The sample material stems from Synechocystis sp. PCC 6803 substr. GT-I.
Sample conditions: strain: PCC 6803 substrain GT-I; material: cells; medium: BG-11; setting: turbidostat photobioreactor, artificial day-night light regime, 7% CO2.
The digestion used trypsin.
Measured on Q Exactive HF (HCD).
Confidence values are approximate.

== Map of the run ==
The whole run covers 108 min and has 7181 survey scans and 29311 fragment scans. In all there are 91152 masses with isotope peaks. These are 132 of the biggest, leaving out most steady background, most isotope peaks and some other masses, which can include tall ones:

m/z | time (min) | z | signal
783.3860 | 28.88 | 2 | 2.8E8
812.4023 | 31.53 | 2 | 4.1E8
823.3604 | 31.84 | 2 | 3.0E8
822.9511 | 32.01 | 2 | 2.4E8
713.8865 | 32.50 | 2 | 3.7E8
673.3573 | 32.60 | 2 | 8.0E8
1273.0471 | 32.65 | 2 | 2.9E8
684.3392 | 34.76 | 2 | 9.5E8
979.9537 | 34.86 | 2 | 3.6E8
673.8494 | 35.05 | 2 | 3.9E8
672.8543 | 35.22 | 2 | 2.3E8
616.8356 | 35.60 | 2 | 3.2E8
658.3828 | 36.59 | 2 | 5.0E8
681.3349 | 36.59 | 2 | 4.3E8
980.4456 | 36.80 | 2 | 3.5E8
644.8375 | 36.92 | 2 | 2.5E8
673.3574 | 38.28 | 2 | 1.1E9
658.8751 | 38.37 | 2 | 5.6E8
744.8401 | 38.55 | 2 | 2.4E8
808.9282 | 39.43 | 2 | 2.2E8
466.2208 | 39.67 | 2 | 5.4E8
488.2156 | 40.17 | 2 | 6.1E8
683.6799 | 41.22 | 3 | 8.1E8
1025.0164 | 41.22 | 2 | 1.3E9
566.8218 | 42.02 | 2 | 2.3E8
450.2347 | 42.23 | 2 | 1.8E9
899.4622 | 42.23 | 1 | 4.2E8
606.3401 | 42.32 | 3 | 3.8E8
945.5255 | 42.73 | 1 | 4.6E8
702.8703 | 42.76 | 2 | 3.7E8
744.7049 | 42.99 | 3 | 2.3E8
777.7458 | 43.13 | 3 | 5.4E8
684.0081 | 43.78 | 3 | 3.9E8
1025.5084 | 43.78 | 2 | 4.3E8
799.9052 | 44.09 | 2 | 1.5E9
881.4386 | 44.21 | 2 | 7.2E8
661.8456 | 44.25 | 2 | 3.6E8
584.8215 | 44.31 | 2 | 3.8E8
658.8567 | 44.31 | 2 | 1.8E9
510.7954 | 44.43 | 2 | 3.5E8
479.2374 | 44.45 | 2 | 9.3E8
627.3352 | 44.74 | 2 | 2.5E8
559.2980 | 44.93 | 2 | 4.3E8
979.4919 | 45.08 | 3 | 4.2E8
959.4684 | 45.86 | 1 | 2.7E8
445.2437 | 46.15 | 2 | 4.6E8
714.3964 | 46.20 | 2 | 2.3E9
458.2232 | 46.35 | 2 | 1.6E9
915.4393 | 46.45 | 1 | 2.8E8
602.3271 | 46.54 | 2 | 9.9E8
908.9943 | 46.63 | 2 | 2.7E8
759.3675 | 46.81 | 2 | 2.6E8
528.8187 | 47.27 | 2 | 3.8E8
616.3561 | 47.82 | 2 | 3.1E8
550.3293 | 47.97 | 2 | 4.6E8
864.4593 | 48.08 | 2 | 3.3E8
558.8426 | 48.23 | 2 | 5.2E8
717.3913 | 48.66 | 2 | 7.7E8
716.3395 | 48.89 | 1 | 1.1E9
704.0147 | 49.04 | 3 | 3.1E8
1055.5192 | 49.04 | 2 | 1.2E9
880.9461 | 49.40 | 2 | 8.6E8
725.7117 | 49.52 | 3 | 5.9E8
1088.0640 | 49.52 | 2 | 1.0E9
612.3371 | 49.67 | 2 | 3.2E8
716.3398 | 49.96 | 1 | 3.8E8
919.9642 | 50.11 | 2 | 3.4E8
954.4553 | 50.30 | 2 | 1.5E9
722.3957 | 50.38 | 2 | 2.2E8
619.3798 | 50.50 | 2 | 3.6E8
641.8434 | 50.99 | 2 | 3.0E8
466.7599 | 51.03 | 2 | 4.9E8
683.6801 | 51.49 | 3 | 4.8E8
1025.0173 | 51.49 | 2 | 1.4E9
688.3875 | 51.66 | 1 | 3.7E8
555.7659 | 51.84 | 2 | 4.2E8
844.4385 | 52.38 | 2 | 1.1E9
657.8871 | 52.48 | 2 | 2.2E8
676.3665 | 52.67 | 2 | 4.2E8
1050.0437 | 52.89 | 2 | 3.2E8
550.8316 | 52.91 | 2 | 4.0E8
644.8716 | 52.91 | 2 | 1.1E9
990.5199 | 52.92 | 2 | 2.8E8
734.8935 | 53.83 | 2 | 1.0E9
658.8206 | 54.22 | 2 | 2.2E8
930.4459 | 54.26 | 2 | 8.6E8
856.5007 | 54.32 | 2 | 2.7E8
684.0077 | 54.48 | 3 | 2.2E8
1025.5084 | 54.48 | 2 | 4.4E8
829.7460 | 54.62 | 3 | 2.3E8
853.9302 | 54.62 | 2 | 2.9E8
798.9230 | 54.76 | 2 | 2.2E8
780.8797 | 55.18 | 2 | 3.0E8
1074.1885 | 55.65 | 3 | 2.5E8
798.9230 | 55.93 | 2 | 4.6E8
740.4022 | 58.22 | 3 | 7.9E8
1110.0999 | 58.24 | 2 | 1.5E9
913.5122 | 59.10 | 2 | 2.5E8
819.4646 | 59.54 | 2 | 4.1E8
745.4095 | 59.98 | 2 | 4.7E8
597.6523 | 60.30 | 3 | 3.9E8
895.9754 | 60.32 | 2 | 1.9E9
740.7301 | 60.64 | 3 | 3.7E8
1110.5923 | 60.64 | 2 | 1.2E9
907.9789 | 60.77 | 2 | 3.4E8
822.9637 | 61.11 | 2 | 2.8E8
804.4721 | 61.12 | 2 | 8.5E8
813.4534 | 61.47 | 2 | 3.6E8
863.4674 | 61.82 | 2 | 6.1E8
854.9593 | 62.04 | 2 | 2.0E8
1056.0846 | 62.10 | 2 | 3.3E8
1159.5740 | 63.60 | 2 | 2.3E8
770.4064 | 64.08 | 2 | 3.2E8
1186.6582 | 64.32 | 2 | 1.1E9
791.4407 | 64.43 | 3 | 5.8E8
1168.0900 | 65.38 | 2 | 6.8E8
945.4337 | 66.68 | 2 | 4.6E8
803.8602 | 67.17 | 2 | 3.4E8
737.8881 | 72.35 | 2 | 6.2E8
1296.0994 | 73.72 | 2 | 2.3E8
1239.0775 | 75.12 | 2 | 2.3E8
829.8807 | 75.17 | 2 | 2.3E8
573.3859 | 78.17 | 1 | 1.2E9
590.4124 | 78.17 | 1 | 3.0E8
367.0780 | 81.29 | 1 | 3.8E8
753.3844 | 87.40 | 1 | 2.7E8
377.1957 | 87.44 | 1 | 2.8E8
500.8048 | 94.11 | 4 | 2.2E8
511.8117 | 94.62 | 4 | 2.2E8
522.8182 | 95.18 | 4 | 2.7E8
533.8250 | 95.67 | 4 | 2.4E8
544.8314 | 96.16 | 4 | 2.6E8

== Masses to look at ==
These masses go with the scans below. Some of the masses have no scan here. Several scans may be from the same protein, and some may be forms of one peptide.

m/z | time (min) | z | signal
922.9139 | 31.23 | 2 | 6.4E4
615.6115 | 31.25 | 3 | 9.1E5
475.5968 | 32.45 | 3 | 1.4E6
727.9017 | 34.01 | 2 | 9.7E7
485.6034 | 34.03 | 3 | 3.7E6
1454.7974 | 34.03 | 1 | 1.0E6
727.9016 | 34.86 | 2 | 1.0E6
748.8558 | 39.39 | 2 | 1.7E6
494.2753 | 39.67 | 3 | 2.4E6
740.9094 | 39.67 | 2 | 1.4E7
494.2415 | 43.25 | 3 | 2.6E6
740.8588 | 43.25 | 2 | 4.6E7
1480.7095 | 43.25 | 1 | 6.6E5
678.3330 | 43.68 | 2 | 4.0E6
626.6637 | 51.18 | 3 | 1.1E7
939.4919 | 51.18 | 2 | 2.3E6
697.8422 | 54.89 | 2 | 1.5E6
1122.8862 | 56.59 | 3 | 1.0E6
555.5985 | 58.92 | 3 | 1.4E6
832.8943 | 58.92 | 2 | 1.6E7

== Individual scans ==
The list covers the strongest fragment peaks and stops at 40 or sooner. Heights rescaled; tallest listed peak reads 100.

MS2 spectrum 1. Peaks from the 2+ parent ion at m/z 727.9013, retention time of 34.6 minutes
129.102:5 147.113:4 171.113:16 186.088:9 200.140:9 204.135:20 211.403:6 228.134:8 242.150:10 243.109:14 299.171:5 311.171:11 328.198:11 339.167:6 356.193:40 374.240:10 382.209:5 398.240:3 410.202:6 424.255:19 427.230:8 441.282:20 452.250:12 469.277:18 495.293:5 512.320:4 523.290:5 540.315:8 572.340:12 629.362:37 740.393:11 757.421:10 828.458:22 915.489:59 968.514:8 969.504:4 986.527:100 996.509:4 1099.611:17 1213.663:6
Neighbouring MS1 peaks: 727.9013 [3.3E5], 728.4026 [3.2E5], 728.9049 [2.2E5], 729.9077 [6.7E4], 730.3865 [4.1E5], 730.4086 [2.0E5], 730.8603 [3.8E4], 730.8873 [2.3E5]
Peptide call: LGANIASAQGPTGLGK
Probability correct: 0.99
Matched peaks: 129.102 is y1-H2O; 147.113 is y1; 171.113 is b2; 186.088 is int. AN; 200.140 is int. NI-CO; 204.135 is y2; 228.134 is int. NI; 242.150 is b3; 243.109 is int. GAN; 299.171 is int. ANI; 328.198 is a4; 339.167 is b4-NH3; 356.193 is b4; 374.240 is y4; 441.282 is a5; 452.250 is b5-NH3; 469.277 is b5; 512.320 is a6; 523.290 is b6-NH3; 540.315 is b6; 572.340 is y6; 629.362 is y7; 740.393 is y8-NH3; 757.421 is y8; 828.458 is y9; 915.489 is y10; 968.514 is y11-H2O; 969.504 is y11-NH3; 986.527 is y11; 1099.611 is y12; 1213.663 is y13

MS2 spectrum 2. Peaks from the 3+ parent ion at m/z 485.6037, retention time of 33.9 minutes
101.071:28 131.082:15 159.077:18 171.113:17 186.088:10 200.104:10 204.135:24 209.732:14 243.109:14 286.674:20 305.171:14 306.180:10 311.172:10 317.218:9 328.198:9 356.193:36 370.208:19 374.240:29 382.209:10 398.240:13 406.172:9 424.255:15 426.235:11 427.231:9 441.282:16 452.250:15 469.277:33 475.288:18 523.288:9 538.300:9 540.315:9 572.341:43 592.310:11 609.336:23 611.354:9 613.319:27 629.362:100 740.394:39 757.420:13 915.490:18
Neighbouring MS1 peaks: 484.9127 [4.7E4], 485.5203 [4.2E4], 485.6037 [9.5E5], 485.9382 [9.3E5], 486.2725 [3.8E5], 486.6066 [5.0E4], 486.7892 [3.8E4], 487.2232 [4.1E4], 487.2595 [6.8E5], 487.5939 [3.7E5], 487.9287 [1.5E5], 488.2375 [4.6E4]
Same neutral mass as scan 1, at another charge. The peaks in common include that scan's b5, b6, y2, y4, y6, y7, y8 and y10.
Peptide call: LGANIASAQGPTGLGK
Probability correct: 0.99
Matched peaks: 101.071 is immonium Q; 131.082 is int. AS-CO; 159.077 is int. AS; 171.113 is b2; 186.088 is int. AN; 200.104 is int. AQ; 204.135 is y2; 243.109 is int. GAN; 286.674 is y6++; 306.180 is y7-H2O++; 317.218 is y3; 328.198 is a4; 356.193 is b4; 370.208 is y8-H2O++; 374.240 is y4; 426.235 is int. PTGLG; 441.282 is a5; 452.250 is b5-NH3; 469.277 is b5; 475.288 is y5; 523.288 is b6-NH3; 540.315 is b6; 572.341 is y6; 609.336 is b7-H2O; 611.354 is y7-H2O; 629.362 is y7; 740.394 is y8-NH3; 757.420 is y8; 915.490 is y10

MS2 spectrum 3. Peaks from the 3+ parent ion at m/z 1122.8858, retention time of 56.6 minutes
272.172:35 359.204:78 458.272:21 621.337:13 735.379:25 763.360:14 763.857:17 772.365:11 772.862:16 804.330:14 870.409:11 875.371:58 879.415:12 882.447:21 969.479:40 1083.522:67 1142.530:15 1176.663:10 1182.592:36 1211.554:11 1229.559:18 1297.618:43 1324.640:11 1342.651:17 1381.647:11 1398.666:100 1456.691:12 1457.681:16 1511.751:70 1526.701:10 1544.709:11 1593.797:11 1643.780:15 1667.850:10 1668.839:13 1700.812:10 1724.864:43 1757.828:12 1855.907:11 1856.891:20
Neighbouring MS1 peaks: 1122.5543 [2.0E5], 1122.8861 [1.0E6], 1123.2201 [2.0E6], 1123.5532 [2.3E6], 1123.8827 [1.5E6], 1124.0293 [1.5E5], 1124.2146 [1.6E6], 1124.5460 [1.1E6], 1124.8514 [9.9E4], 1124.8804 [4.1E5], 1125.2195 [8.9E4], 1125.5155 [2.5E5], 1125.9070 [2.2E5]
Peptide call: AAEYMTHAPLGSLNSVGGVITDVNSFNYVSPR
Probability correct: 0.99
Matched peaks: 272.172 is y2; 359.204 is y3; 458.272 is y4; 621.337 is y5; 735.379 is y6; 763.360 is b15-H2O++; 763.857 is b15-NH3++; 772.365 is b15++; 772.862 is b15++ M+1; 804.330 is b7; 870.409 is b18-NH3++; 875.371 is b8; 882.447 is y7; 969.479 is y8; 1083.522 is y9; 1142.530 is b11; 1182.592 is y10; 1211.554 is b12-H2O; 1229.559 is b12; 1297.618 is y11; 1324.640 is b13-H2O; 1342.651 is b13; 1381.647 is y12-NH3; 1398.666 is y12; 1456.691 is b14; 1511.751 is y13; 1526.701 is b15-NH3; 1593.797 is y14-NH3; 1667.850 is y15; 1724.864 is y16; 1855.907 is b19

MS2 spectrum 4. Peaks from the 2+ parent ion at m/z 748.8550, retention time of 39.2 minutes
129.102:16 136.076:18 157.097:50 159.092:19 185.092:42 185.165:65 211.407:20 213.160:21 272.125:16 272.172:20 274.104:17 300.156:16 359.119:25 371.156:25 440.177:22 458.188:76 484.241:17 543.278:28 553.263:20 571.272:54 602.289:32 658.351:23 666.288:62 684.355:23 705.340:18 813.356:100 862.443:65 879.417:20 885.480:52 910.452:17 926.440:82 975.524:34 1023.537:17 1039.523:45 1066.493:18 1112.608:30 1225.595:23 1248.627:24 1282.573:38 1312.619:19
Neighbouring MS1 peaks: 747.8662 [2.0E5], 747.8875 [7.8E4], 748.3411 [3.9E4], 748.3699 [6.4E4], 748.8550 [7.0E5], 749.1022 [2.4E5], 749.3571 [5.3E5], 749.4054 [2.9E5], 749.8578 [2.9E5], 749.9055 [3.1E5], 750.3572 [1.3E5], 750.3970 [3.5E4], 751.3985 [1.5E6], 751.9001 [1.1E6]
Peptide call: SPSGEIIFGGETM[Oxidation]R
Probability correct: 0.99
Matched peaks: 157.097 is a2; 185.092 is b2; 272.125 is b3; 274.104 is int. SGE; 300.156 is int. GEI; 371.156 is int. PSGE; 440.177 is b5-H2O; 458.188 is b5; 484.241 is int. PSGEI; 543.278 is a6; 553.263 is b6-H2O; 571.272 is b6; 602.289 is y6-CH4SO; 666.288 is y6; 684.355 is b7; 705.340 is y13++; 813.356 is y7; 862.443 is y8-CH4SO; 926.440 is y8; 975.524 is y9-CH4SO; 1039.523 is y9; 1225.595 is y11; 1248.627 is y12-CH4SO; 1312.619 is y12

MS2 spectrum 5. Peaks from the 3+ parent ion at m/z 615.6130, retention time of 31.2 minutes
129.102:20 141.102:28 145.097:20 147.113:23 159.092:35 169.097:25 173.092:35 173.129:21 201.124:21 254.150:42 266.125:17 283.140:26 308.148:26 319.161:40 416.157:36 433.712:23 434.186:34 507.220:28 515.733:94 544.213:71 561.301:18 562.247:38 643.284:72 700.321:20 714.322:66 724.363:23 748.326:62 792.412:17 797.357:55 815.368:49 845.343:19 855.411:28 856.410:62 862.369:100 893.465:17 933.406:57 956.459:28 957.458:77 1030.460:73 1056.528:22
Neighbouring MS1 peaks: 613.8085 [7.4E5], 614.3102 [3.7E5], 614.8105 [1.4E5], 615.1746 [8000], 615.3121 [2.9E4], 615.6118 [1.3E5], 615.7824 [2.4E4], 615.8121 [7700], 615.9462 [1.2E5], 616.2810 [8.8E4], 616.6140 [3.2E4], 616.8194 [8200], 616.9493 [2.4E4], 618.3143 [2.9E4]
Peptide call: DYHQVATPANWQDGDK
Probability correct: 0.99
Matched peaks: 129.102 is y1-H2O; 141.102 is int. PA-CO; 145.097 is int. AT-CO; 147.113 is y1; 159.092 is immonium W; 169.097 is int. PA; 173.092 is int. AT; 266.125 is int. HQ; 283.140 is int. PAN; 319.161 is y3; 416.157 is b3; 434.186 is y4; 507.220 is y9-NH3++; 515.733 is y9++; 544.213 is b4; 562.247 is y5; 643.284 is b5; 714.322 is b6; 748.326 is y6; 797.357 is b7-H2O; 815.368 is b7; 845.343 is y7-NH3; 862.369 is y7; 933.406 is y8; 1030.460 is y9

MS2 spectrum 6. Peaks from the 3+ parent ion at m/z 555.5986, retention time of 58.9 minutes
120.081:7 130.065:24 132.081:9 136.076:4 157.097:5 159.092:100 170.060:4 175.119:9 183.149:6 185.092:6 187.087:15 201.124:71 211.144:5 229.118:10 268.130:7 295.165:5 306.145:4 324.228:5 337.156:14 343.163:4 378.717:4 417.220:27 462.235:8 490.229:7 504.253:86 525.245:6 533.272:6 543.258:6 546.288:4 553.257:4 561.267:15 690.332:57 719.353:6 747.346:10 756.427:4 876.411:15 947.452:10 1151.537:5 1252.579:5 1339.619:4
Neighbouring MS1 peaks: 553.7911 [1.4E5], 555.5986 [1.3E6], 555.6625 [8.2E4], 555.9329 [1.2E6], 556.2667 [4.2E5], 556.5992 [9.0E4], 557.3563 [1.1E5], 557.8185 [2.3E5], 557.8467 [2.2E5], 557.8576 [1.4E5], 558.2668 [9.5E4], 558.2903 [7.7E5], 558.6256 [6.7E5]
Peptide call: DLPSTGFAWWSGNAR
Probability correct: 0.99
Matched peaks: 120.081 is immonium F; 157.097 is int. PS-CO; 159.092 is immonium W; 175.119 is y1; 183.149 is int. LP-CO; 185.092 is int. PS; 201.124 is a2; 211.144 is int. LP; 229.118 is b2; 306.145 is int. TGF; 337.156 is y6-NH3++; 343.163 is int. PSTG; 417.220 is y4; 490.229 is int. PSTGF; 504.253 is y5; 553.257 is b6-H2O; 561.267 is int. PSTGFA; 690.332 is y6; 876.411 is y7; 947.452 is y8; 1151.537 is y10; 1252.579 is y11; 1339.619 is y12

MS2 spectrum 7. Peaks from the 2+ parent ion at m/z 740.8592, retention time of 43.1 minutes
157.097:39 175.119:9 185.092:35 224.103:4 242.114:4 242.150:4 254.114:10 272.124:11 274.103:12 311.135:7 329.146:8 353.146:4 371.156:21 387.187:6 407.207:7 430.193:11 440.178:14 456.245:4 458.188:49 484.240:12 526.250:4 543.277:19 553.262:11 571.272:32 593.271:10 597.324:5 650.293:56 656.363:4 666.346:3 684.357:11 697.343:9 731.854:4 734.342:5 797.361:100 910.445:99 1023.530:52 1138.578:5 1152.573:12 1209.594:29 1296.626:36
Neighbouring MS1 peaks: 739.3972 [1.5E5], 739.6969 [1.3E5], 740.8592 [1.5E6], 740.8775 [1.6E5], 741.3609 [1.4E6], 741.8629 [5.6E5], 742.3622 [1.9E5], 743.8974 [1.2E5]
Relative to scan 4, the neutral mass is about 15.99 Da lighter. Recurring here: scan 4's b2, b3, b5, b6 and b7. Moved by the same mass: that scan's y6 to 650.293, y7 to 797.361, y8 to 910.445, y9 to 1023.530, y11 to 1209.594.
Peptide call: SPSGEIIFGGETMR
Probability correct: 0.99
Matched peaks: 157.097 is a2; 175.119 is y1; 185.092 is b2; 224.103 is int. PSG-H2O; 242.114 is int. PSG; 254.114 is b3-H2O; 272.124 is b3; 274.103 is int. SGE; 311.135 is b4-H2O; 329.146 is b4; 371.156 is int. PSGE; 387.187 is int. SGEI; 407.207 is y3; 430.193 is a5; 440.178 is b5-H2O; 458.188 is b5; 484.240 is int. PSGEI; 543.277 is a6; 553.262 is b6-H2O; 571.272 is b6; 593.271 is y5; 597.324 is int. PSGEII; 650.293 is y6; 656.363 is a7; 666.346 is b7-H2O; 684.357 is b7; 697.343 is y13++; 731.854 is precursor-H2O++; 797.361 is y7; 910.445 is y8; 1023.530 is y9; 1152.573 is y10; 1209.594 is y11; 1296.626 is y12

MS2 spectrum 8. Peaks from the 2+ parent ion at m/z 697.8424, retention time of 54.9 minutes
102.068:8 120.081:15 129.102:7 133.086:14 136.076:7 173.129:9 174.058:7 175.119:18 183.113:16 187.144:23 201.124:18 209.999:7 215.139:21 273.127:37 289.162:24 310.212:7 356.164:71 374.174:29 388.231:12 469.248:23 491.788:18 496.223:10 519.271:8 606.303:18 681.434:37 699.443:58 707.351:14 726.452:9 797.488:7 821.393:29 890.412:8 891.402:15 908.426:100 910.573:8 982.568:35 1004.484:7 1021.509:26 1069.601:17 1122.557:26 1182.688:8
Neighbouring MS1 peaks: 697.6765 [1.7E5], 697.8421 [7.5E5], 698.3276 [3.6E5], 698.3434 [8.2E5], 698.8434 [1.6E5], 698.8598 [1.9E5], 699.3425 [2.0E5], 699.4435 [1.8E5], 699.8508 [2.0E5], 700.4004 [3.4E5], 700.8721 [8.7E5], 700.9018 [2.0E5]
Peptide call: [Acetyl]-MVTLSNTSMVGGR
Probability correct: 0.99
Matched peaks: 173.129 is int. VT-CO; 174.058 is b1; 175.119 is y1; 183.113 is int. VT-H2O; 187.144 is int. TL-CO; 201.124 is int. VT; 215.139 is int. TL; 273.127 is b2; 289.162 is y3; 356.164 is b3-H2O; 374.174 is b3; 388.231 is y4; 469.248 is b4-H2O; 519.271 is y5; 606.303 is y6; 707.351 is y7; 821.393 is y8; 890.412 is y9-H2O; 891.402 is y9-NH3; 908.426 is y9; 1004.484 is y10-NH3; 1021.509 is y10; 1122.557 is y11

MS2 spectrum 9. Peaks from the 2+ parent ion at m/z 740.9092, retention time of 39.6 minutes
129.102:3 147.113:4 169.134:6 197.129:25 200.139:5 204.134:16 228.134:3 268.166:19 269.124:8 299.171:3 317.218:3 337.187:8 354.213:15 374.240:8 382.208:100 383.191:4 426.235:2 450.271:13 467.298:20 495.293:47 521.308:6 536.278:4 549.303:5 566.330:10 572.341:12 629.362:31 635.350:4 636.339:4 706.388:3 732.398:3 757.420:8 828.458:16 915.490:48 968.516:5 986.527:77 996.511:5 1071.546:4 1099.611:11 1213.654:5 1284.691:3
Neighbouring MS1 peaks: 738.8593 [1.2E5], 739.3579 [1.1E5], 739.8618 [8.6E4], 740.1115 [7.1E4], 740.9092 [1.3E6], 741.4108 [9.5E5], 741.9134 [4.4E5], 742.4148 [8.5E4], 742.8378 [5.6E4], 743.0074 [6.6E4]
Relative to scan 2, the neutral mass is about 26.01 Da heavier. The peaks in common include that scan's y2, y3, y4, y6, y7, y8 and y10. Shifted by that mass: that scan's b2 to 197.129, b4 to 382.208, b5 to 495.293, b6 to 566.330.
Peptide call: [Delta:H(2)C(2)]-LGANIASAQGPTGLGK
Probability correct: 0.85
Matched peaks: 129.102 is y1-H2O; 147.113 is y1; 169.134 is a2; 197.129 is b2; 200.139 is int. NI-CO; 204.134 is y2; 228.134 is int. NI; 268.166 is b3; 299.171 is int. ANI; 317.218 is y3; 354.213 is a4; 374.240 is y4; 382.208 is b4; 426.235 is int. PTGLG; 467.298 is a5; 495.293 is b5; 549.303 is b6-NH3; 566.330 is b6; 572.341 is y6; 629.362 is y7; 635.350 is b7-H2O; 636.339 is b7-NH3; 706.388 is b8-H2O; 732.398 is precursor-NH3++; 757.420 is y8; 828.458 is y9; 915.490 is y10; 968.516 is y11-H2O; 986.527 is y11; 1099.611 is y12; 1213.654 is y13; 1284.691 is y14

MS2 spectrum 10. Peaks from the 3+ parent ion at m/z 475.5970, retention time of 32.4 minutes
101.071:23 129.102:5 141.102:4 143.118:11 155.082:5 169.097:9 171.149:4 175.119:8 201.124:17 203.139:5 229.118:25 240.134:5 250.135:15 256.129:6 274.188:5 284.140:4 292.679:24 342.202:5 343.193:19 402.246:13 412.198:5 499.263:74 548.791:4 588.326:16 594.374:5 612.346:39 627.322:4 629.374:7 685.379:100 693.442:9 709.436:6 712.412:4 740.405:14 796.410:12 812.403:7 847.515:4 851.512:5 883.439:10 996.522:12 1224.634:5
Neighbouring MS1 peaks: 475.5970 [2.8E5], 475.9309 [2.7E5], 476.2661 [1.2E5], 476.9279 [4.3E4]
Peptide call: LRNDIQPWQVR
Probability correct: 0.99
Matched peaks: 101.071 is immonium Q; 175.119 is y1; 201.124 is int. DI-CO; 229.118 is int. DI; 250.135 is b4++; 274.188 is y2; 284.140 is int. PW; 343.193 is y5++; 402.246 is y3; 412.198 is int. QPW; 499.263 is b4; 588.326 is y4; 612.346 is b5; 685.379 is y5; 712.412 is a6; 740.405 is b6; 796.410 is y6-NH3

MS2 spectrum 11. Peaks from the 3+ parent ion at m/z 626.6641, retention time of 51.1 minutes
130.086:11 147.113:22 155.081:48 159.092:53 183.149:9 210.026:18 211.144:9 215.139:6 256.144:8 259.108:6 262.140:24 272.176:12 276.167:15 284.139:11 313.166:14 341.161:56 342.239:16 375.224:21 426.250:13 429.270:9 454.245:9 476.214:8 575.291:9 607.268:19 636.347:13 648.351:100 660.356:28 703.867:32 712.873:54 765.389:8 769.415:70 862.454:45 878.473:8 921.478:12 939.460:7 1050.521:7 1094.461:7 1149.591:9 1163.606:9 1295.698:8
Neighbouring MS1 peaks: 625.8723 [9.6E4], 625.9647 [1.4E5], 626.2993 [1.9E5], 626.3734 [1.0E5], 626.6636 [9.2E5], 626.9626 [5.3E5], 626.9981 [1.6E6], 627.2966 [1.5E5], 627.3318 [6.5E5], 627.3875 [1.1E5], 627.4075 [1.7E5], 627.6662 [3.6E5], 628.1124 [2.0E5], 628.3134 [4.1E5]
Peptide call: GPWLEPLRGPN[Deamidated]GLDLDK
Probability correct: 0.90
Matched peaks: 130.086 is y1-NH3; 147.113 is y1; 155.081 is b2; 159.092 is immonium W; 183.149 is int. PL-CO; 211.144 is int. PL; 256.144 is int. PW-CO; 262.140 is y2; 284.139 is int. PW; 313.166 is a3; 341.161 is b3; 375.224 is y3; 426.250 is a4; 454.245 is b4; 636.347 is int. PLRGPN[Deamidated]; 648.351 is y12++; 660.356 is y6; 703.867 is y13-H2O++; 712.873 is y13++; 769.415 is y14++; 862.454 is y15++; 1295.698 is y12

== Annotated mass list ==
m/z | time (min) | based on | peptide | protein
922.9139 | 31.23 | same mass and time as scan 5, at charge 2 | DYHQVATPANWQDGDK | Rehydrin (P73348)
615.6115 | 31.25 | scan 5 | DYHQVATPANWQDGDK | Rehydrin (P73348)
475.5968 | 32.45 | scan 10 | LRNDIQPWQVR | psbC
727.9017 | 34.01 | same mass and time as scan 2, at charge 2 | LGANIASAQGPTGLGK | psbC
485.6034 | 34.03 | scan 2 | LGANIASAQGPTGLGK | psbC
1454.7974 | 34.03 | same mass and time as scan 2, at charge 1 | LGANIASAQGPTGLGK | psbC
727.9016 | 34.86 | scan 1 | LGANIASAQGPTGLGK | psbC
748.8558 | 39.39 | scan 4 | SPSGEIIFGGETM[Oxidation]R | psbC
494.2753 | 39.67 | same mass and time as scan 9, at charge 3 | [Delta:H(2)C(2)]-LGANIASAQGPTGLGK | psbC
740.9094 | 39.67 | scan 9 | [Delta:H(2)C(2)]-LGANIASAQGPTGLGK | psbC
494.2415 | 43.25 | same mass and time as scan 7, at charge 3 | SPSGEIIFGGETMR | psbC
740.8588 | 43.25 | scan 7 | SPSGEIIFGGETMR | psbC
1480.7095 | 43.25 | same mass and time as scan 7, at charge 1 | SPSGEIIFGGETMR | psbC
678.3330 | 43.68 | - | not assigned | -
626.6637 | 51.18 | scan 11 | GPWLEPLRGPN[Deamidated]GLDLDK | psbC
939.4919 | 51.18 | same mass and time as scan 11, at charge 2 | GPWLEPLRGPN[Deamidated]GLDLDK | psbC
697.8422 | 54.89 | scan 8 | [Acetyl]-MVTLSNTSMVGGR | psbC
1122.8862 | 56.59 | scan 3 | AAEYMTHAPLGSLNSVGGVITDVNSFNYVSPR | psbC
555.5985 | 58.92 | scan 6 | DLPSTGFAWWSGNAR | psbC
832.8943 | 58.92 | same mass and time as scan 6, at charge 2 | DLPSTGFAWWSGNAR | psbC

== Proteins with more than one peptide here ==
- Scans 1, 2, 3, 4, 6, 7, 8, 9, 10 and 11: 7 peptides of Photosystem II CP43 reaction center protein (psbC, P09193). These scans cover residues 1-28, 311-326, 331-344, 350-377 and 379-410 of its 460 residues.